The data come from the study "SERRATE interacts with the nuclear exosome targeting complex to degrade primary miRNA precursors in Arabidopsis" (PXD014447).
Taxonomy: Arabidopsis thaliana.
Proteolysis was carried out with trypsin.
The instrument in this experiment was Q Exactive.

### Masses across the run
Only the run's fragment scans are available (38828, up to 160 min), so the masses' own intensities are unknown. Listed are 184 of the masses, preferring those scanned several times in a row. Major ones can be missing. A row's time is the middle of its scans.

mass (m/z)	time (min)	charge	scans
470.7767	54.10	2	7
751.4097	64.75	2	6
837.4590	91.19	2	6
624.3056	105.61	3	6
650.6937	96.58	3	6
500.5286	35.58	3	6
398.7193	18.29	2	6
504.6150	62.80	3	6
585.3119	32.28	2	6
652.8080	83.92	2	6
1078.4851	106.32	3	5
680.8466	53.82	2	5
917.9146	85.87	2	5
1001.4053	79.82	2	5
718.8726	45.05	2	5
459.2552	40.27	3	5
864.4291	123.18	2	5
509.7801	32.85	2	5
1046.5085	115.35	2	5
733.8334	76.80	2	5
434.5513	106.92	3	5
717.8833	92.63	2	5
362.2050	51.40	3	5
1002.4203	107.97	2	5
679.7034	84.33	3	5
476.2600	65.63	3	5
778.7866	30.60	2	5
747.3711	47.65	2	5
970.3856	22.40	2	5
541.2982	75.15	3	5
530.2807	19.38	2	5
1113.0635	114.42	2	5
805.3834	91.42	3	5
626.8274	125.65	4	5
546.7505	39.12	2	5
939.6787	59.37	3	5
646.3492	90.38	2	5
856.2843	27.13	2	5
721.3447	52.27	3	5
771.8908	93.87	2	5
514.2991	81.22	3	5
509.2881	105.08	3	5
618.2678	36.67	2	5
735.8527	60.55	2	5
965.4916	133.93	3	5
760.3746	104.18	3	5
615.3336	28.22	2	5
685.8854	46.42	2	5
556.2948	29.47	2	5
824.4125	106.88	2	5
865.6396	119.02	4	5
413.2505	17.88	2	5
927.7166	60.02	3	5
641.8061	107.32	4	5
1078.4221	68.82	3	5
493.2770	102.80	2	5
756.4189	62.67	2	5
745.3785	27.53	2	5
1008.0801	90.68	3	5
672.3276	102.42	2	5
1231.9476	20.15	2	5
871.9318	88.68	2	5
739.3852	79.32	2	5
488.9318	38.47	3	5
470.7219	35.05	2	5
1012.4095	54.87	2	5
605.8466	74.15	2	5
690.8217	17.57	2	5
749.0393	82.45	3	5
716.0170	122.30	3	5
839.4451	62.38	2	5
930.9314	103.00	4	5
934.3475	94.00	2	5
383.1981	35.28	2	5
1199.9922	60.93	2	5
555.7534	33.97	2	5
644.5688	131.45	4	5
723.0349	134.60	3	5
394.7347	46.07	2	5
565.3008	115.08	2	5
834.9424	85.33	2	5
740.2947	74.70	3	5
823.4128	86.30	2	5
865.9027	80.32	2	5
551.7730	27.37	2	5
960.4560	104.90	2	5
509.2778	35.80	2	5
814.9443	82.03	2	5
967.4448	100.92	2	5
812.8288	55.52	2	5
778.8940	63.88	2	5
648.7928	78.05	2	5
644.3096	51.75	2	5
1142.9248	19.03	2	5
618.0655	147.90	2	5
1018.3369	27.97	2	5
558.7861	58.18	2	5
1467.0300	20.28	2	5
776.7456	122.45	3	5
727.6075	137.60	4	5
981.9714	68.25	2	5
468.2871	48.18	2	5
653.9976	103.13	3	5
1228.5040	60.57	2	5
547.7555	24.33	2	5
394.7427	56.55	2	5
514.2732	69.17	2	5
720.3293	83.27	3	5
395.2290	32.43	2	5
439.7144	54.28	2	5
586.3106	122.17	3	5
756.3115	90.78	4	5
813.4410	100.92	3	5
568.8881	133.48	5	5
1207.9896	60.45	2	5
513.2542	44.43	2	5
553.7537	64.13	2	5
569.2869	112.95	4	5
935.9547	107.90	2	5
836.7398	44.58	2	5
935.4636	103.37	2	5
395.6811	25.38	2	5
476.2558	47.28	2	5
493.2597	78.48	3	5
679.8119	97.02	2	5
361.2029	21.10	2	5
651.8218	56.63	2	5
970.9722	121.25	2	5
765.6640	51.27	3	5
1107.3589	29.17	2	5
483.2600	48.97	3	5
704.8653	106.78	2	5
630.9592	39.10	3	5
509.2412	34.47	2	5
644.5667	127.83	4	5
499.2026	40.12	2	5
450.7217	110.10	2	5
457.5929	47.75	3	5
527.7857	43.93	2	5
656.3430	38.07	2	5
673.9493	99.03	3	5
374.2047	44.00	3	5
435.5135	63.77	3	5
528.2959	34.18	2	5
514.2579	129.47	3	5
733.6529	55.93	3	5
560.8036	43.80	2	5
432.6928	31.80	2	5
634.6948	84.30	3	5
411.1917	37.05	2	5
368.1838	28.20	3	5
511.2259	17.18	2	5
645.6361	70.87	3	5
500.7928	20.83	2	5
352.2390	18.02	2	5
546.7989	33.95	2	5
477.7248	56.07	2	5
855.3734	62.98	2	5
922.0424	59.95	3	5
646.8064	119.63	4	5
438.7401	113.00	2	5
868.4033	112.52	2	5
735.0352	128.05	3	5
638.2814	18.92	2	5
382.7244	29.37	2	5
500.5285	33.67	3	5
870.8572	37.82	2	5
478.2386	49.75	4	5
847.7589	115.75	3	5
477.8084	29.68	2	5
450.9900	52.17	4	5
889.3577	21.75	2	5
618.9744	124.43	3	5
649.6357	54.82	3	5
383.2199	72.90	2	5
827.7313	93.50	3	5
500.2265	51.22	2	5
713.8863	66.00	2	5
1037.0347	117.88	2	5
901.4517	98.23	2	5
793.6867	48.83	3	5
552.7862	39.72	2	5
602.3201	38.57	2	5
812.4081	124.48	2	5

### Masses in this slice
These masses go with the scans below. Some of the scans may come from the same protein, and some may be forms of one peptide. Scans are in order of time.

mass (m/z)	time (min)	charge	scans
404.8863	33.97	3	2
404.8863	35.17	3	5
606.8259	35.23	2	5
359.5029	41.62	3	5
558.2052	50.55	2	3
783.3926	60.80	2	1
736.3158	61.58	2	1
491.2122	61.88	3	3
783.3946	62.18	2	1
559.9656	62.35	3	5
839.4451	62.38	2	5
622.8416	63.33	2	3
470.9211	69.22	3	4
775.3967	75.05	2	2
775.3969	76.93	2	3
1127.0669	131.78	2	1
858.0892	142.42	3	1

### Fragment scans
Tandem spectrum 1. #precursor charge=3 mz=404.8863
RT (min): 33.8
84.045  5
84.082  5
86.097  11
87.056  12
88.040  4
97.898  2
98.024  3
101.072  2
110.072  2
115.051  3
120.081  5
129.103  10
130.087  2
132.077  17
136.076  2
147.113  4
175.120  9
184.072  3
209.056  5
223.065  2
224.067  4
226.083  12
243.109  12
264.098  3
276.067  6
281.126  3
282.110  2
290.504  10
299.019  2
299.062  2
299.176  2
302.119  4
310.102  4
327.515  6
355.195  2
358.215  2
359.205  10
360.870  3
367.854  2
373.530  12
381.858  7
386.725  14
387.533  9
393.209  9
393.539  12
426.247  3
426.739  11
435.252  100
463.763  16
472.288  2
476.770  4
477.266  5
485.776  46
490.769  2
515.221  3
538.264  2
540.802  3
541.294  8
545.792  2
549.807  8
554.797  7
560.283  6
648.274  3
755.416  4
Interpreted peaks:
| m/z | ion |
|---|---|
| 175.120 | y1 |
| 359.205 | y3 |
| 472.288 | y4 |
| 358.215 | y6^2 |
| 386.725 | y7^2 |
| 435.252 | y8^2 |
| 290.504 | y8^3 |
| 485.776 | y9^2 |
| 549.807 | y10^2 |
| 243.109 | b2 |
| 755.416 | y7-17 |
| 426.247 | y8-18^2 |
| 426.739 | y8-17^2 |
| 476.770 | y9-18^2 |
| 477.266 | y9-17^2 |
| 540.802 | y10-18^2 |
| 541.294 | y10-17^2 |
| 226.083 | b2-17 |
| 87.056 | a1 |
| 84.045 | imm. Q-17 |
| 86.097 | imm. L/I |
| 101.072 | imm. Q |
Rank 1: NQTPGSRLPSR
Reliability: confident, 99%

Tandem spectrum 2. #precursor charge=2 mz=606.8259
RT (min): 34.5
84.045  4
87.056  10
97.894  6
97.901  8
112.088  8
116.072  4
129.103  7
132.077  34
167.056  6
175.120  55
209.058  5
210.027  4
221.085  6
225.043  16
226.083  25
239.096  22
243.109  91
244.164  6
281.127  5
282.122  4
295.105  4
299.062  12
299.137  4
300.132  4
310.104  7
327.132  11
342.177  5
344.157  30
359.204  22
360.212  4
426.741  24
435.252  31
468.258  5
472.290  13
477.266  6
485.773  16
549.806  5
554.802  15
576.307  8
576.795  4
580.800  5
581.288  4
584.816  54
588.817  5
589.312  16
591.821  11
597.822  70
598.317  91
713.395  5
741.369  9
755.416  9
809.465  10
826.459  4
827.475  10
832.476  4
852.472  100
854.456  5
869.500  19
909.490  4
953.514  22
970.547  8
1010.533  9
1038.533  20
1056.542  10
Same neutral mass as scan 1, in a different charge state. Recurring here: scan 1's b2, y1, y3, y4, y8^2, y9^2 and y10^2.
Interpreted peaks:
| m/z | ion |
|---|---|
| 175.120 | y1 |
| 359.204 | y3 |
| 472.290 | y4 |
| 869.500 | y8 |
| 435.252 | y8^2 |
| 970.547 | y9 |
| 485.773 | y9^2 |
| 549.806 | y10^2 |
| 243.109 | b2 |
| 344.157 | b3 |
| 741.369 | b7 |
| 854.456 | b8 |
| 1038.533 | b10 |
| 342.177 | y3-17 |
| 755.416 | y7-17 |
| 852.472 | y8-17 |
| 426.741 | y8-17^2 |
| 953.514 | y9-17 |
| 477.266 | y9-17^2 |
| 226.083 | b2-17 |
| 327.132 | b3-17 |
| 87.056 | a1 |
| 826.459 | a8 |
| 597.822 | parent-18^2 |
| 598.317 | parent-17^2 |
| 84.045 | imm. Q-17 |
| 112.088 | imm. R-17 |
Rank 1: NQTPGSRLPSR
Reliability: confident, 99%

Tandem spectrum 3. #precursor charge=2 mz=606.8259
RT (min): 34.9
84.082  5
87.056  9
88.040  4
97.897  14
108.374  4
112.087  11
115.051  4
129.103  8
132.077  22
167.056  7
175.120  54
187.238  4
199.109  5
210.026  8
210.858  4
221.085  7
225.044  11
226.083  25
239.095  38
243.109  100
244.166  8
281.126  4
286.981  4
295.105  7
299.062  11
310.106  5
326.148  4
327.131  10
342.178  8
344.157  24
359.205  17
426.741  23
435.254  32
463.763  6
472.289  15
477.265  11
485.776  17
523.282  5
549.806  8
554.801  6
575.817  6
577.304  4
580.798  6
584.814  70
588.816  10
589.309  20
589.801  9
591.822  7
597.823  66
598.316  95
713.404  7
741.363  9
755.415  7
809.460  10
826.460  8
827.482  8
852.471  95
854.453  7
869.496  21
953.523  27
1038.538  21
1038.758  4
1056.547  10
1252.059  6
Same precursor as scan 2 and at about the same time. Recurring here: scan 2's b10, y1, y3, y4, y8, y8^2, y9^2 and y10^2.
Interpreted peaks:
| m/z | ion |
|---|---|
| 175.120 | y1 |
| 359.205 | y3 |
| 472.289 | y4 |
| 869.496 | y8 |
| 435.254 | y8^2 |
| 485.776 | y9^2 |
| 549.806 | y10^2 |
| 243.109 | b2 |
| 344.157 | b3 |
| 741.363 | b7 |
| 854.453 | b8 |
| 1038.538 | b10 |
| 342.178 | y3-17 |
| 755.415 | y7-17 |
| 852.471 | y8-17 |
| 426.741 | y8-17^2 |
| 953.523 | y9-17 |
| 477.265 | y9-17^2 |
| 226.083 | b2-17 |
| 326.148 | b3-18 |
| 327.131 | b3-17 |
| 87.056 | a1 |
| 826.460 | a8 |
| 597.823 | parent-18^2 |
| 598.316 | parent-17^2 |
| 199.109 | int TP |
| 112.087 | imm. R-17 |
Rank 1: NQTPGSRLPSR
Reliability: confident, 99%

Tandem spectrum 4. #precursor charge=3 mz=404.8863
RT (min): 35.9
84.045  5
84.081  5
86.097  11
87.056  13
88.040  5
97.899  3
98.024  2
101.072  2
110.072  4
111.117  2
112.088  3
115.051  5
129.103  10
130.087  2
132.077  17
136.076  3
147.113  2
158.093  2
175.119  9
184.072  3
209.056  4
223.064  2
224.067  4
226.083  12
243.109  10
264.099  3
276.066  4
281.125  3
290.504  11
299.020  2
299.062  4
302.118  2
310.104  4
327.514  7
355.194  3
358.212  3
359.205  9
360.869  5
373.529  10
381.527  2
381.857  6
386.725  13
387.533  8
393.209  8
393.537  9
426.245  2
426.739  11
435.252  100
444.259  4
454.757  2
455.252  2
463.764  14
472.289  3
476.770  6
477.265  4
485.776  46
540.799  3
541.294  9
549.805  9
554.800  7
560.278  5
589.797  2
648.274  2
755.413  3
Same precursor as scan 1, but 2 min later. Shared peaks include scan 1's y3, y4, y6^2, y7^2, y8^2, y8^3, y9^2 and y10^2.
Interpreted peaks:
| m/z | ion |
|---|---|
| 175.119 | y1 |
| 359.205 | y3 |
| 472.289 | y4 |
| 358.212 | y6^2 |
| 386.725 | y7^2 |
| 435.252 | y8^2 |
| 290.504 | y8^3 |
| 485.776 | y9^2 |
| 549.805 | y10^2 |
| 243.109 | b2 |
| 158.093 | y1-17 |
| 755.413 | y7-17 |
| 426.245 | y8-18^2 |
| 426.739 | y8-17^2 |
| 476.770 | y9-18^2 |
| 477.265 | y9-17^2 |
| 540.799 | y10-18^2 |
| 541.294 | y10-17^2 |
| 226.083 | b2-17 |
| 87.056 | a1 |
| 84.045 | imm. Q-17 |
| 86.097 | imm. L/I |
| 101.072 | imm. Q |
| 112.088 | imm. R-17 |
Rank 1: NQTPGSRLPSR
Reliability: confident, 99%

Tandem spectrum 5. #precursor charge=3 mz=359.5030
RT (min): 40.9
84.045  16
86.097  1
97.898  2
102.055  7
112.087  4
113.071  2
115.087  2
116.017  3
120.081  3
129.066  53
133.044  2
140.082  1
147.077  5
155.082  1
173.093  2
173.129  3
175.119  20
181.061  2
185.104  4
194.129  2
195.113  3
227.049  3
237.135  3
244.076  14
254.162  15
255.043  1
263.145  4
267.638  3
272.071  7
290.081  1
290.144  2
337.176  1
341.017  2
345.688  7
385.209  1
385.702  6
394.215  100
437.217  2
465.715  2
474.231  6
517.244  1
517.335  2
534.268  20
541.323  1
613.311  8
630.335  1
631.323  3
Interpreted peaks:
| m/z | ion |
|---|---|
| 175.119 | y1 |
| 290.144 | y2 |
| 437.217 | y3 |
| 534.268 | y4 |
| 267.638 | y4^2 |
| 345.688 | y5^2 |
| 394.215 | y6^2 |
| 263.145 | y6^3 |
| 474.231 | y7^2 |
| 290.081 | b2 |
| 517.244 | y4-17 |
| 337.176 | y5-17^2 |
| 385.209 | y6-18^2 |
| 385.702 | y6-17^2 |
| 465.715 | y7-17^2 |
| 272.071 | b2-18 |
| 102.055 | a1 |
| 254.162 | int PR |
| 613.311 | int PRPFD |
| 84.045 | imm. E-18 |
| 112.087 | imm. R-17 |
| 120.081 | imm. F |
| 133.044 | imm. C(cam) |
Rank 1: EC[+57.0215]PRPFDR
Reliability: confident, 99%

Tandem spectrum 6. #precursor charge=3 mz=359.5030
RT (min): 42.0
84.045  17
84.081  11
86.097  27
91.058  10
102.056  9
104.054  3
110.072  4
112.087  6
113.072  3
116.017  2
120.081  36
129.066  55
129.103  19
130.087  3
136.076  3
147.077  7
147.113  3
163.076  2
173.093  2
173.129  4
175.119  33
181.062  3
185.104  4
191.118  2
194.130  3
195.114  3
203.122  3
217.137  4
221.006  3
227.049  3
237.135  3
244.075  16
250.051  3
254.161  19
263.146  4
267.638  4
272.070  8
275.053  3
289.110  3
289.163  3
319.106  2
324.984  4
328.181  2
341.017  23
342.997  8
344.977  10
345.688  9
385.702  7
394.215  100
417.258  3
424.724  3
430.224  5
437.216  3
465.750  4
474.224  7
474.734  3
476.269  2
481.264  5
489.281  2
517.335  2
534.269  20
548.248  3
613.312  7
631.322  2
Same precursor as scan 5. The peaks in common include scan 5's y1, y3, y4, y4^2, y5^2, y6^2 and y6^3.
Interpreted peaks:
| m/z | ion |
|---|---|
| 175.119 | y1 |
| 437.216 | y3 |
| 534.269 | y4 |
| 267.638 | y4^2 |
| 345.688 | y5^2 |
| 394.215 | y6^2 |
| 263.146 | y6^3 |
| 385.702 | y6-17^2 |
| 272.070 | b2-18 |
| 102.056 | a1 |
| 613.312 | int PRPFD |
| 84.045 | imm. E-18 |
| 112.087 | imm. R-17 |
| 120.081 | imm. F |
Rank 1: EC[+57.0215]PRPFDR
Reliability: confident, 99%

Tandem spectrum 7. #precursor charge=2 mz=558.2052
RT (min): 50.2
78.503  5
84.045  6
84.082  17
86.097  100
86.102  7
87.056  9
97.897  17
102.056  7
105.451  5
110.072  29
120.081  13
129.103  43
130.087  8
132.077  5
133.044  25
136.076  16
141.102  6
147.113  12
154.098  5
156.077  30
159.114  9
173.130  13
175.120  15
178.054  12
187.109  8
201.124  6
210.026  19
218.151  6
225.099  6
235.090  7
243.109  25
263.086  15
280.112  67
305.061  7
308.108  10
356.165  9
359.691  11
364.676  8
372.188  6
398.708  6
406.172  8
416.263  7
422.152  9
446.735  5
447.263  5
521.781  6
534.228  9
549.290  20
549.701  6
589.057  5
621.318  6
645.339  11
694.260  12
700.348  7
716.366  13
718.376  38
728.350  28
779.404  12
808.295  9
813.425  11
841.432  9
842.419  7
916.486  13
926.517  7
Interpreted peaks:
| m/z | ion |
|---|---|
| 156.077 | y1 |
| 243.109 | y2 |
| 406.172 | y3 |
| 534.228 | y5 |
| 694.260 | y6 |
| 808.295 | y7 |
| 308.108 | b2 |
| 422.152 | b3 |
| 225.099 | y2-18 |
| 133.044 | a1 |
| 280.112 | a2 |
| 549.701 | parent-17^2 |
| 87.056 | imm. N |
| 110.072 | imm. H |
| 120.081 | imm. F |
| 136.076 | imm. Y |
Rank 1: C[+57.0215]FNC[+57.0215]GAYSH
Reliability: confident, 99%

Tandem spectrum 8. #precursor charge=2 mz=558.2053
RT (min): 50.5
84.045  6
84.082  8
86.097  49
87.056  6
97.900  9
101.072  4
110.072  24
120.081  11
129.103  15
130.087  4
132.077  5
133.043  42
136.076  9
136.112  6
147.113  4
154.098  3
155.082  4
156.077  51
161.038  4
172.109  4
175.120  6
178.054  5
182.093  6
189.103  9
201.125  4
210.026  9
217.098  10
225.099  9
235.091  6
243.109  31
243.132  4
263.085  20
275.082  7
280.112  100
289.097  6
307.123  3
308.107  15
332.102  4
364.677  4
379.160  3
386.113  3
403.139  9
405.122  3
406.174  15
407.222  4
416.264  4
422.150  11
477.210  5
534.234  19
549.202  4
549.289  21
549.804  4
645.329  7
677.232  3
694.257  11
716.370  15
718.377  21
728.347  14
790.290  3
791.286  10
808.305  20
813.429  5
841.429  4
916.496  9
Same precursor as scan 7 and at about the same time. The peaks in common include scan 7's b2, b3, y1, y2, y3, y5, y6 and y7.
Interpreted peaks:
| m/z | ion |
|---|---|
| 156.077 | y1 |
| 243.109 | y2 |
| 406.174 | y3 |
| 477.210 | y4 |
| 534.234 | y5 |
| 694.257 | y6 |
| 808.305 | y7 |
| 308.107 | b2 |
| 422.150 | b3 |
| 225.099 | y2-18 |
| 790.290 | y7-18 |
| 791.286 | y7-17 |
| 405.122 | b3-17 |
| 133.043 | a1 |
| 280.112 | a2 |
| 549.202 | parent-18^2 |
| 275.082 | int NC[+57.0215] |
| 289.097 | int C[+57.0215]GA |
| 332.102 | int NC[+57.0215]G |
| 379.160 | int GAYS |
| 403.139 | int NC[+57.0215]GA |
| 87.056 | imm. N |
| 110.072 | imm. H |
| 120.081 | imm. F |
| 136.076 | imm. Y |
Rank 1: C[+57.0215]FNC[+57.0215]GAYSH
Reliability: confident, 99%

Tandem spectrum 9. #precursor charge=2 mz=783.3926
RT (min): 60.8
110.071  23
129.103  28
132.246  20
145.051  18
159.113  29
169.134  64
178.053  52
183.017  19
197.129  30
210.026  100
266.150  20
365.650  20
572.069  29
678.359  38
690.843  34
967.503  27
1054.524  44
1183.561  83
Interpreted peaks:
| m/z | ion |
|---|---|
| 678.359 | y5 |
| 967.503 | y8 |
| 1054.524 | y9 |
| 1183.561 | y10 |
| 266.150 | b3-18 |
| 159.113 | a2 |
Rank 1: SVPVESSTTP[+15.9949]LYNR
Reliability: doubtful, 35%
Not ruled out: other - leaning, 65%

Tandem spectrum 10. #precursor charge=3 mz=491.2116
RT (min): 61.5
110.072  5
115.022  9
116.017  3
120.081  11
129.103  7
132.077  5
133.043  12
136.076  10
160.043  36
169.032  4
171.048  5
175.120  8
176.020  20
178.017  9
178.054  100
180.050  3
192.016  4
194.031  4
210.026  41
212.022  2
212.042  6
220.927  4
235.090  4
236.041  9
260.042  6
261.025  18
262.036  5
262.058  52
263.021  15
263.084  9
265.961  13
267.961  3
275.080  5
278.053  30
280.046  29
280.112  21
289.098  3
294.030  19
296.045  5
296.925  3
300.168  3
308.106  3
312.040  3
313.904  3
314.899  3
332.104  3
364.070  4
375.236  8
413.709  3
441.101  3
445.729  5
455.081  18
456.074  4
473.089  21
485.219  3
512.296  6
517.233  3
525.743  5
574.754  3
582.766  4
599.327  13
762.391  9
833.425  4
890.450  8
Compared with scan 8, this peptide measures about 356.22 Da heavier. Shared peaks include that scan's b2. Shifted by that mass: scan 8's y1 to 512.296 (y4 here), y2 to 599.327 (y5 here), y3 to 762.391 (y6 here), y4 to 833.425 (y7 here), y5 to 890.450 (y8 here).
Interpreted peaks:
| m/z | ion |
|---|---|
| 175.120 | y1 |
| 375.236 | y3 |
| 512.296 | y4 |
| 599.327 | y5 |
| 300.168 | y5^2 |
| 762.391 | y6 |
| 833.425 | y7 |
| 890.450 | y8 |
| 445.729 | y8^2 |
| 525.743 | y9^2 |
| 582.766 | y10^2 |
| 308.106 | b2 |
| 517.233 | y9-17^2 |
| 133.043 | a1 |
| 280.112 | a2 |
| 110.072 | imm. H |
| 120.081 | imm. F |
| 136.076 | imm. Y |
Rank 1: C[+57.0215]FNC[+57.0215]GAYSHSIR
Reliability: confident, 99%

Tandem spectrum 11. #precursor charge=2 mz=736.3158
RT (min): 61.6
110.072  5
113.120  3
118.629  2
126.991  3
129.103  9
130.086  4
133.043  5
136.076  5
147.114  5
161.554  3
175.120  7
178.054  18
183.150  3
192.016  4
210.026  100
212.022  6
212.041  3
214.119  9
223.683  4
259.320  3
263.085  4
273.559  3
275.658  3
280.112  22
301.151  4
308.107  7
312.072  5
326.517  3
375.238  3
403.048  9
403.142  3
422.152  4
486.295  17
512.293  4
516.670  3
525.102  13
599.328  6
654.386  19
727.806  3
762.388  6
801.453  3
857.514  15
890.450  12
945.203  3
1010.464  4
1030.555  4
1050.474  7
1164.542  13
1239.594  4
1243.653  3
Same neutral mass as scan 10, at another charge and at about the same time. Shared peaks include scan 10's b2, y1, y3, y4, y5, y6 and y8.
Interpreted peaks:
| m/z | ion |
|---|---|
| 175.120 | y1 |
| 375.238 | y3 |
| 512.293 | y4 |
| 599.328 | y5 |
| 762.388 | y6 |
| 890.450 | y8 |
| 1050.474 | y9 |
| 1164.542 | y10 |
| 308.107 | b2 |
| 422.152 | b3 |
| 133.043 | a1 |
| 280.112 | a2 |
| 727.806 | parent-17^2 |
| 403.142 | int NC[+57.0215]GA |
| 110.072 | imm. H |
| 136.076 | imm. Y |
Rank 1: C[+57.0215]FNC[+57.0215]GAYSHSIR
Reliability: confident, 99%

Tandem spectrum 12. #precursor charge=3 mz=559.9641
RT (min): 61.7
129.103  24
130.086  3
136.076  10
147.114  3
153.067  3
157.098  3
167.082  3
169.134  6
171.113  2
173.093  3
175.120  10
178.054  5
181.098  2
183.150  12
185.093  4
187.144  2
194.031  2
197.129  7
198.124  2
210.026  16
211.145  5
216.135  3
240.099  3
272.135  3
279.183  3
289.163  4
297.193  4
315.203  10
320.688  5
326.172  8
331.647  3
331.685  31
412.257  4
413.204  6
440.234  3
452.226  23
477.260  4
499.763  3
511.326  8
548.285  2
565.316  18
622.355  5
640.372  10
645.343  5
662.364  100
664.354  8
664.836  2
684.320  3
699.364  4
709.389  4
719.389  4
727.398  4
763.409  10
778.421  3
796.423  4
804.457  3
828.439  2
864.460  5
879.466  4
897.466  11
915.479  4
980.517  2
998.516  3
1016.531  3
Interpreted peaks:
| m/z | ion |
|---|---|
| 175.120 | y1 |
| 289.163 | y2 |
| 452.226 | y3 |
| 565.316 | y4 |
| 662.364 | y5 |
| 331.685 | y5^2 |
| 763.409 | y6 |
| 864.460 | y7 |
| 216.135 | b2 |
| 315.203 | b3 |
| 412.257 | b4 |
| 511.326 | b5 |
| 640.372 | b6 |
| 320.688 | b6^2 |
| 727.398 | b7 |
| 915.479 | b9 |
| 1016.531 | b10 |
| 272.135 | y2-17 |
| 548.285 | y4-17 |
| 645.343 | y5-17 |
| 198.124 | b2-18 |
| 297.193 | b3-18 |
| 622.355 | b6-18 |
| 709.389 | b7-18 |
| 796.423 | b8-18 |
| 897.466 | b9-18 |
| 998.516 | b10-18 |
| 499.763 | b10-18^2 |
| 169.134 | int VP-28 |
| 183.150 | int PL-28 |
| 197.129 | int VP |
| 211.145 | int PL |
| 326.172 | int PVE |
| 413.204 | int PVES |
| 136.076 | imm. Y |
Rank 1: KSVPVESSTTPLYNR
Reliability: confident, 99%

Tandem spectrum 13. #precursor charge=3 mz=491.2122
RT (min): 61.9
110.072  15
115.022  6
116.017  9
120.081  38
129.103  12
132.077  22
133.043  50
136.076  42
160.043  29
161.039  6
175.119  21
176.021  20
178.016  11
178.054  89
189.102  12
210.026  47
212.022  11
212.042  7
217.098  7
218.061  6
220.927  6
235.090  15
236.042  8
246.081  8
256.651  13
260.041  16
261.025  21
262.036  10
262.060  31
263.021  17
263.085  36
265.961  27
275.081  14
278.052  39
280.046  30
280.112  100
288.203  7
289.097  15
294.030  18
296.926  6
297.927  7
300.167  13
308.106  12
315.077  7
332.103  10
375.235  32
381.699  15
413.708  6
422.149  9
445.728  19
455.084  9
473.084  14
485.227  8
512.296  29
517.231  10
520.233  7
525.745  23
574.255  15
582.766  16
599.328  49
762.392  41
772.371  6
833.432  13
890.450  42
Same precursor as scan 10 and at about the same time. Shared peaks include that scan's y5, y5^2, y6, y7, y8, y8^2, y9^2 and y10^2.
Interpreted peaks:
| m/z | ion |
|---|---|
| 175.119 | y1 |
| 288.203 | y2 |
| 375.235 | y3 |
| 512.296 | y4 |
| 256.651 | y4^2 |
| 599.328 | y5 |
| 300.167 | y5^2 |
| 762.392 | y6 |
| 381.699 | y6^2 |
| 833.432 | y7 |
| 890.450 | y8 |
| 445.728 | y8^2 |
| 525.745 | y9^2 |
| 582.766 | y10^2 |
| 308.106 | b2 |
| 422.149 | b3 |
| 517.231 | y9-17^2 |
| 574.255 | y10-17^2 |
| 133.043 | a1 |
| 280.112 | a2 |
| 218.061 | int C[+57.0215]G |
| 275.081 | int NC[+57.0215] |
| 289.097 | int C[+57.0215]GA |
| 332.103 | int NC[+57.0215]G |
| 110.072 | imm. H |
| 120.081 | imm. F |
| 136.076 | imm. Y |
Rank 1: C[+57.0215]FNC[+57.0215]GAYSHSIR
Reliability: confident, 99%

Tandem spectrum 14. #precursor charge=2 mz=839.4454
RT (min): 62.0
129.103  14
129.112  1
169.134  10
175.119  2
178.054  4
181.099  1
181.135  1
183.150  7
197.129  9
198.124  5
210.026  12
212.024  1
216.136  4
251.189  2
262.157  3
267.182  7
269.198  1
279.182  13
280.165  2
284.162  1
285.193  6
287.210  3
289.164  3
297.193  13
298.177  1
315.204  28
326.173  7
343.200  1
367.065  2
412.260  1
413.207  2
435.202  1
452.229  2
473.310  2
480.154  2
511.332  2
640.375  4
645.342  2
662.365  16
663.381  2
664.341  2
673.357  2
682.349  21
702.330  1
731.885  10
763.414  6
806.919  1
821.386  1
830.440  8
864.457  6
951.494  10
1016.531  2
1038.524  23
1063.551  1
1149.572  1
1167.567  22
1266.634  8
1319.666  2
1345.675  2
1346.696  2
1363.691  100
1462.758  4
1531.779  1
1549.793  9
The same neutral mass as scan 12, in a different charge state and at about the same time. Recurring here: scan 12's b6, b10, y1, y2, y3, y5, y6 and y7.
Interpreted peaks:
| m/z | ion |
|---|---|
| 175.119 | y1 |
| 289.164 | y2 |
| 452.229 | y3 |
| 662.365 | y5 |
| 763.414 | y6 |
| 864.457 | y7 |
| 951.494 | y8 |
| 1038.524 | y9 |
| 1167.567 | y10 |
| 1266.634 | y11 |
| 1363.691 | y12 |
| 682.349 | y12^2 |
| 1462.758 | y13 |
| 731.885 | y13^2 |
| 1549.793 | y14 |
| 216.136 | b2 |
| 315.204 | b3 |
| 412.260 | b4 |
| 511.332 | b5 |
| 640.375 | b6 |
| 1016.531 | b10 |
| 435.202 | y3-17 |
| 645.342 | y5-17 |
| 1345.675 | y12-18 |
| 1531.779 | y14-18 |
| 198.124 | b2-18 |
| 297.193 | b3-18 |
| 298.177 | b3-17 |
| 287.210 | a3 |
| 830.440 | parent-18^2 |
| 169.134 | int VP-28 |
| 197.129 | int VP |
| 284.162 | int SVP |
| 326.173 | int PVE |
| 413.207 | int PVES |
Rank 1: KSVPVESSTTPLYNR
Reliability: confident, 99%

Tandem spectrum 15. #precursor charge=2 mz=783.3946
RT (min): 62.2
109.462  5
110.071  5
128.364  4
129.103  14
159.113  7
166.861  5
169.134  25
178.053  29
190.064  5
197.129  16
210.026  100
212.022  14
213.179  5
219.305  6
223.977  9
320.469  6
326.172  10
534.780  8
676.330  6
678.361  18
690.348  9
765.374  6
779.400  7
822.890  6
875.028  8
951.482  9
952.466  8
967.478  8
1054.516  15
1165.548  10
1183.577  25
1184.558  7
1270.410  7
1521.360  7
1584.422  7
Interpreted peaks:
| m/z | ion |
|---|---|
| 678.361 | y5 |
| 779.400 | y6 |
| 967.478 | y8 |
| 1054.516 | y9 |
| 1183.577 | y10 |
| 690.348 | y12^2 |
| 1165.548 | y10-18 |
| 159.113 | a2 |
| 326.172 | int PVE |
Rank 1: SVPVESSTTP[+15.9949]LYNR
Reliability: doubtful, 35%
Not ruled out: other - leaning, 65%

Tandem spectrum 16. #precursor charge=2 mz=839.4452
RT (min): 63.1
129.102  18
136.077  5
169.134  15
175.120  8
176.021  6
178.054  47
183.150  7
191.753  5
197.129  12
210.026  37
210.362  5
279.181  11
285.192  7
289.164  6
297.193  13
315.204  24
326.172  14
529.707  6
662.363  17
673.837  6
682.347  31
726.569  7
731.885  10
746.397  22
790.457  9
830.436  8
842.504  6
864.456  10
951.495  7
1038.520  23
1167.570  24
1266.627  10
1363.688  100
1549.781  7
The same precursor as scan 14. The peaks in common include scan 14's y8, y9, y10, y11, y12, y12^2, y13^2 and y14.
Interpreted peaks:
| m/z | ion |
|---|---|
| 175.120 | y1 |
| 289.164 | y2 |
| 662.363 | y5 |
| 864.456 | y7 |
| 951.495 | y8 |
| 1038.520 | y9 |
| 1167.570 | y10 |
| 1266.627 | y11 |
| 1363.688 | y12 |
| 682.347 | y12^2 |
| 731.885 | y13^2 |
| 1549.781 | y14 |
| 315.204 | b3 |
| 746.397 | y6-17 |
| 673.837 | y12-17^2 |
| 297.193 | b3-18 |
| 830.436 | parent-18^2 |
| 169.134 | int VP-28 |
| 197.129 | int VP |
| 326.172 | int PVE |
| 136.077 | imm. Y |
Rank 1: KSVPVESSTTPLYNR
Reliability: confident, 99%

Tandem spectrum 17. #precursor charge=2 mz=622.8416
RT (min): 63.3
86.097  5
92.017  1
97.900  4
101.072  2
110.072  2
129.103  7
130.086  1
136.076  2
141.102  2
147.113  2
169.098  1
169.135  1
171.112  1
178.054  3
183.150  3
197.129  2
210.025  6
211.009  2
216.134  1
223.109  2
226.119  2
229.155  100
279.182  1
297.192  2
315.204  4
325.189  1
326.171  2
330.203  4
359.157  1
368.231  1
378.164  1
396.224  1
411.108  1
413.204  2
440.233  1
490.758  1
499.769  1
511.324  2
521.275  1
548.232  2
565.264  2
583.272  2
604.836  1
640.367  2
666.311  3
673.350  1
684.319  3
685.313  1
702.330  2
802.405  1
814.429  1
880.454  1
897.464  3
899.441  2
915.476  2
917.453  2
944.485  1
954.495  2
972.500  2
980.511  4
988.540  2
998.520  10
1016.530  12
Compared with scan 12, the neutral mass is about 433.20 Da lighter. The peaks in common include scan 12's b2, b3, b5, b6, b9 and b10. Moved by the same mass: that scan's y5 to 229.155 (y2 here), y6 to 330.203 (y3 here).
Interpreted peaks:
| m/z | ion |
|---|---|
| 229.155 | y2 |
| 330.203 | y3 |
| 216.134 | b2 |
| 315.204 | b3 |
| 511.324 | b5 |
| 640.367 | b6 |
| 814.429 | b8 |
| 915.476 | b9 |
| 1016.530 | b10 |
| 297.192 | b3-18 |
| 897.464 | b9-18 |
| 998.520 | b10-18 |
| 499.769 | b10-18^2 |
| 169.135 | int VP-28 |
| 197.129 | int VP |
| 326.171 | int PVE |
| 413.204 | int PVES |
| 86.097 | imm. L/I |
Rank 1: KSVPVESSTTPL
Reliability: confident, 99%

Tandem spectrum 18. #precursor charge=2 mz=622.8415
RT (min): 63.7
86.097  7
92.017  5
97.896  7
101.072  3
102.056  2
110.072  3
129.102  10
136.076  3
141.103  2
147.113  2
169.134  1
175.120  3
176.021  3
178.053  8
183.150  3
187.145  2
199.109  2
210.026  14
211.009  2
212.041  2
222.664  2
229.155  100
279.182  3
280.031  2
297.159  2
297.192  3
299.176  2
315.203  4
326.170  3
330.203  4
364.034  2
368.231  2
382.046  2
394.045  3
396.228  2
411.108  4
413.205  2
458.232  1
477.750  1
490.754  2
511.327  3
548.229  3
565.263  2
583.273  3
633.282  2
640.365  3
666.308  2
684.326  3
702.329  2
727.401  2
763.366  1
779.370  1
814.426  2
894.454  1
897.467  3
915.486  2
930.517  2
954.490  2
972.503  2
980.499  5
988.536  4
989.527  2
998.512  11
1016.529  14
Same precursor as scan 17 and at about the same time. Recurring here: that scan's b3, b5, b6, b8, b9, b10, y2 and y3.
Interpreted peaks:
| m/z | ion |
|---|---|
| 229.155 | y2 |
| 330.203 | y3 |
| 315.203 | b3 |
| 511.327 | b5 |
| 640.365 | b6 |
| 727.401 | b7 |
| 814.426 | b8 |
| 915.486 | b9 |
| 1016.529 | b10 |
| 199.109 | b2-17 |
| 297.192 | b3-18 |
| 897.467 | b9-18 |
| 998.512 | b10-18 |
| 988.536 | a10 |
| 326.170 | int PVE |
| 413.205 | int PVES |
| 86.097 | imm. L/I |
| 102.056 | imm. E |
Rank 1: KSVPVESSTTPL
Reliability: confident, 99%

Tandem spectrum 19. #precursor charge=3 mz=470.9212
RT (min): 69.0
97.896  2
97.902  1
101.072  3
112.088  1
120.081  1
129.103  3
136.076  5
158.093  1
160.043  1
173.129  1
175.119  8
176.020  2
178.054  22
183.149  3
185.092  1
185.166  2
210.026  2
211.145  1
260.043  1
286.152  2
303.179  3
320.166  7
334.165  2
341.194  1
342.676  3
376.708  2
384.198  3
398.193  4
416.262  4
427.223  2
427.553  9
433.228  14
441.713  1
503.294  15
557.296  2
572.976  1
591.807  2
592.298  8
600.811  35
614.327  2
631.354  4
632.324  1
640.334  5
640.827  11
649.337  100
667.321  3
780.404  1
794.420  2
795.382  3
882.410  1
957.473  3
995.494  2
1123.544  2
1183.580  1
Interpreted peaks:
| m/z | ion |
|---|---|
| 175.119 | y1 |
| 303.179 | y2 |
| 416.262 | y3 |
| 503.294 | y4 |
| 631.354 | y5 |
| 794.420 | y6 |
| 957.473 | y7 |
| 557.296 | y8^2 |
| 600.811 | y9^2 |
| 649.337 | y10^2 |
| 433.228 | y10^3 |
| 211.145 | b2 |
| 780.404 | b6 |
| 995.494 | b8 |
| 158.093 | y1-17 |
| 286.152 | y2-17 |
| 614.327 | y5-17 |
| 1183.580 | y9-17 |
| 591.807 | y9-18^2 |
| 592.298 | y9-17^2 |
| 640.334 | y10-18^2 |
| 640.827 | y10-17^2 |
| 183.149 | a2 |
| 185.092 | int PS |
| 341.194 | int PSR |
| 667.321 | int PSRYY |
| 795.382 | int PSRYYQ |
| 101.072 | imm. Q |
| 112.088 | imm. R-17 |
| 136.076 | imm. Y |
Rank 1: LPSRYYQSLQR
Reliability: confident, 99%

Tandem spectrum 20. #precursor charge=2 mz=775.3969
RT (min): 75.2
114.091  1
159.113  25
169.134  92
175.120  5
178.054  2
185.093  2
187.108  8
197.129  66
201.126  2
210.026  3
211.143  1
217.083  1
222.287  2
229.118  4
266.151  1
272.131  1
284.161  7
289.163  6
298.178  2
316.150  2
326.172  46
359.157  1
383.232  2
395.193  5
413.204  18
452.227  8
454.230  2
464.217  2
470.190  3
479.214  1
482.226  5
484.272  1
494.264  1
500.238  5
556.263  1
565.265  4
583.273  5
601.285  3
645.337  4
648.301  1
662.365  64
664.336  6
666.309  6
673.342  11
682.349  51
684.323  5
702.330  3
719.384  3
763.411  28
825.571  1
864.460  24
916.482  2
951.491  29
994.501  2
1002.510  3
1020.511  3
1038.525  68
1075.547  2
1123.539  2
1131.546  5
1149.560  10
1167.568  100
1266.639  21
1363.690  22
Relative to scan 12, the neutral mass is about 128.09 Da lighter. The peaks in common include scan 12's y1, y2, y3, y5, y6 and y7. Moved by the same mass: that scan's b3 to 187.108 (b2 here), b4 to 284.161 (b3 here), b5 to 383.232 (b4 here).
Interpreted peaks:
| m/z | ion |
|---|---|
| 175.120 | y1 |
| 289.163 | y2 |
| 452.227 | y3 |
| 662.365 | y5 |
| 763.411 | y6 |
| 864.460 | y7 |
| 951.491 | y8 |
| 1038.525 | y9 |
| 1167.568 | y10 |
| 1266.639 | y11 |
| 1363.690 | y12 |
| 682.349 | y12^2 |
| 187.108 | b2 |
| 284.161 | b3 |
| 383.232 | b4 |
| 645.337 | y5-17 |
| 1020.511 | y9-18 |
| 1149.560 | y10-18 |
| 673.342 | y12-18^2 |
| 266.151 | b3-18 |
| 494.264 | b5-18 |
| 159.113 | a2 |
| 169.134 | int VP-28 |
| 197.129 | int VP |
| 201.126 | int VE-28 |
| 217.083 | int ES |
| 229.118 | int VE |
| 316.150 | int VES |
| 326.172 | int PVE |
| 413.204 | int PVES |
| 500.238 | int PVESS |
| 601.285 | int PVESST |
Rank 1: SVPVESSTTPLYNR
Reliability: confident, 99%

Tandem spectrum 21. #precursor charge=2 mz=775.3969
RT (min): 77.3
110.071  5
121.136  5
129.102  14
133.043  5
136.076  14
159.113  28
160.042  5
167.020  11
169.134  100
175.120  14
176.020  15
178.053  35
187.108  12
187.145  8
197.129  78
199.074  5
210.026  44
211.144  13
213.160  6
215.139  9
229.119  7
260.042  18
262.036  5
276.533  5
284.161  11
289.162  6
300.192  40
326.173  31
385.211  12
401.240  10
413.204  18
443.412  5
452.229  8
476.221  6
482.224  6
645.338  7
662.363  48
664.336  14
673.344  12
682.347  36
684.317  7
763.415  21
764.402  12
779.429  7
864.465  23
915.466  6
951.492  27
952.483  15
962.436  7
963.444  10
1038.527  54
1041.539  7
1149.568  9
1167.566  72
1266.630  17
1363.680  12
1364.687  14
The same precursor as scan 20, but 2 min later. Shared peaks include that scan's y6, y7, y8, y9, y10, y11, y12 and y12^2.
Interpreted peaks:
| m/z | ion |
|---|---|
| 175.120 | y1 |
| 289.162 | y2 |
| 452.229 | y3 |
| 662.363 | y5 |
| 763.415 | y6 |
| 864.465 | y7 |
| 951.492 | y8 |
| 1038.527 | y9 |
| 1167.566 | y10 |
| 1266.630 | y11 |
| 1363.680 | y12 |
| 682.347 | y12^2 |
| 187.108 | b2 |
| 284.161 | b3 |
| 645.338 | y5-17 |
| 1149.568 | y10-18 |
| 673.344 | y12-18^2 |
| 159.113 | a2 |
| 169.134 | int VP-28 |
| 197.129 | int VP |
| 211.144 | int PL |
| 229.119 | int VE |
| 326.173 | int PVE |
| 413.204 | int PVES |
| 136.076 | imm. Y |
| 1364.687 | y12 isotope |
Rank 1: SVPVESSTTPLYNR
Reliability: confident, 99%

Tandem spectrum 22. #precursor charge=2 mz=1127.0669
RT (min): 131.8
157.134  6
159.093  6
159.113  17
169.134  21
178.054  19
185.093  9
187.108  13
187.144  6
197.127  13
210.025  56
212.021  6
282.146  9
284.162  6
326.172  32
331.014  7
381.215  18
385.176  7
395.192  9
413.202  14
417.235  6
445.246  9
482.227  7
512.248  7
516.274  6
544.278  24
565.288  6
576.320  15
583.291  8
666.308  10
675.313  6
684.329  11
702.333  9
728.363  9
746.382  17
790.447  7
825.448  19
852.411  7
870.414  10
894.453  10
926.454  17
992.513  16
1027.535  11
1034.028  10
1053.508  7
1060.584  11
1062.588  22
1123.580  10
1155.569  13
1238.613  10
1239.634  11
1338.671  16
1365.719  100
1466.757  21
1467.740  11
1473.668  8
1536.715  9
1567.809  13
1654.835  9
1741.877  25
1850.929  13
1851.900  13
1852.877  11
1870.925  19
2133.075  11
Compared with scan 20, this peptide measures about 703.34 Da heavier. Recurring here: scan 20's b2 and b3. Moved by the same mass: scan 20's y2 to 992.513 (y9 here), y3 to 1155.569 (y10 here), y5 to 1365.719 (y12 here), y6 to 1466.757 (y13 here), y7 to 1567.809 (y14 here).
Interpreted peaks:
| m/z | ion |
|---|---|
| 417.235 | y4 |
| 992.513 | y9 |
| 1155.569 | y10 |
| 1365.719 | y12 |
| 1466.757 | y13 |
| 1567.809 | y14 |
| 1654.835 | y15 |
| 1741.877 | y16 |
| 1870.925 | y17 |
| 1034.028 | y19^2 |
| 187.108 | b2 |
| 284.162 | b3 |
| 1852.877 | y17-18 |
| 870.414 | b9-18 |
| 159.113 | a2 |
| 326.172 | int PVE |
| 413.202 | int PVES |
Rank 1: SVPVESSTTPLYNRGFTIGLD
Reliability: fairly confident, 90%

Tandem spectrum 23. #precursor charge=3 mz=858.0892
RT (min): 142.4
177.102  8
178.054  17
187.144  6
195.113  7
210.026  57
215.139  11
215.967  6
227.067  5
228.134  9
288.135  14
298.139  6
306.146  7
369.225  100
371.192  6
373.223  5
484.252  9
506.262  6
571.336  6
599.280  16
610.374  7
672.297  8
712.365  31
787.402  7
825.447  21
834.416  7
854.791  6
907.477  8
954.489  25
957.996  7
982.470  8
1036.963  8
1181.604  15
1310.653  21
Interpreted peaks:
| m/z | ion |
|---|---|
| 369.225 | y3 |
| 484.252 | y4 |
| 599.280 | y5 |
| 712.365 | y6 |
| 825.447 | y7 |
| 954.489 | y8 |
| 1181.604 | y11 |
| 1310.653 | y12 |
| 306.146 | b3 |
| 288.135 | b3-18 |
| 177.102 | a2 |
| 187.144 | int TI-28 |
| 195.113 | int PP |
| 215.139 | int TI |
| 228.134 | int GGL |
Rank 1: GFTIGLDSGSNNVEGGLEIIDDPPR
Reliability: fairly confident, 90%

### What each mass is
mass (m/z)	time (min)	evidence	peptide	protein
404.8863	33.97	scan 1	NQTPGSRLPSR	CCHC-type domain-containing protein (A0MEE9)
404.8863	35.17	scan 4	NQTPGSRLPSR	CCHC-type domain-containing protein (A0MEE9)
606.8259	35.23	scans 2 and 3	NQTPGSRLPSR	CCHC-type domain-containing protein (A0MEE9)
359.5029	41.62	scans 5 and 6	EC[+57.0215]PRPFDR	CCHC-type domain-containing protein (A0MEE9)
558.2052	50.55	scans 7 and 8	C[+57.0215]FNC[+57.0215]GAYSH	CCHC-type domain-containing protein (A0MEE9)
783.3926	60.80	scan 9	SVPVESSTTP[+15.9949]LYNR (only a guess)	CCHC-type domain-containing protein (A0MEE9), if the peptide is right
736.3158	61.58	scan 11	C[+57.0215]FNC[+57.0215]GAYSHSIR	CCHC-type domain-containing protein (A0MEE9)
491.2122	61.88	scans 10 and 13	C[+57.0215]FNC[+57.0215]GAYSHSIR	CCHC-type domain-containing protein (A0MEE9)
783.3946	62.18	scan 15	SVPVESSTTP[+15.9949]LYNR (only a guess)	CCHC-type domain-containing protein (A0MEE9), if the peptide is right
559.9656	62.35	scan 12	KSVPVESSTTPLYNR	CCHC-type domain-containing protein (A0MEE9)
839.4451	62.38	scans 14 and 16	KSVPVESSTTPLYNR	CCHC-type domain-containing protein (A0MEE9)
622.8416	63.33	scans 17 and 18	KSVPVESSTTPL	CCHC-type domain-containing protein (A0MEE9)
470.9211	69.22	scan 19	LPSRYYQSLQR	CCHC-type domain-containing protein (A0MEE9)
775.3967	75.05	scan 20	SVPVESSTTPLYNR	CCHC-type domain-containing protein (A0MEE9)
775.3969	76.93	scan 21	SVPVESSTTPLYNR	CCHC-type domain-containing protein (A0MEE9)
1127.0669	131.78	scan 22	SVPVESSTTPLYNRGFTIGLD	CCHC-type domain-containing protein (A0MEE9)
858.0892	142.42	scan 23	GFTIGLDSGSNNVEGGLEIIDDPPR	CCHC-type domain-containing protein (A0MEE9)

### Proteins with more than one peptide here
- Scans 1, 2, 3, 4, 5, 6, 7, 8, 10, 11, 12, 13, 14, 16, 17, 18, 19, 20, 21, 22 and 23: 10 peptides of CCHC-type domain-containing protein (A0MEE9). These scans cover residues 158-217 and 232-249 of its 406 residues. Scans 9 and 15 may belong here too.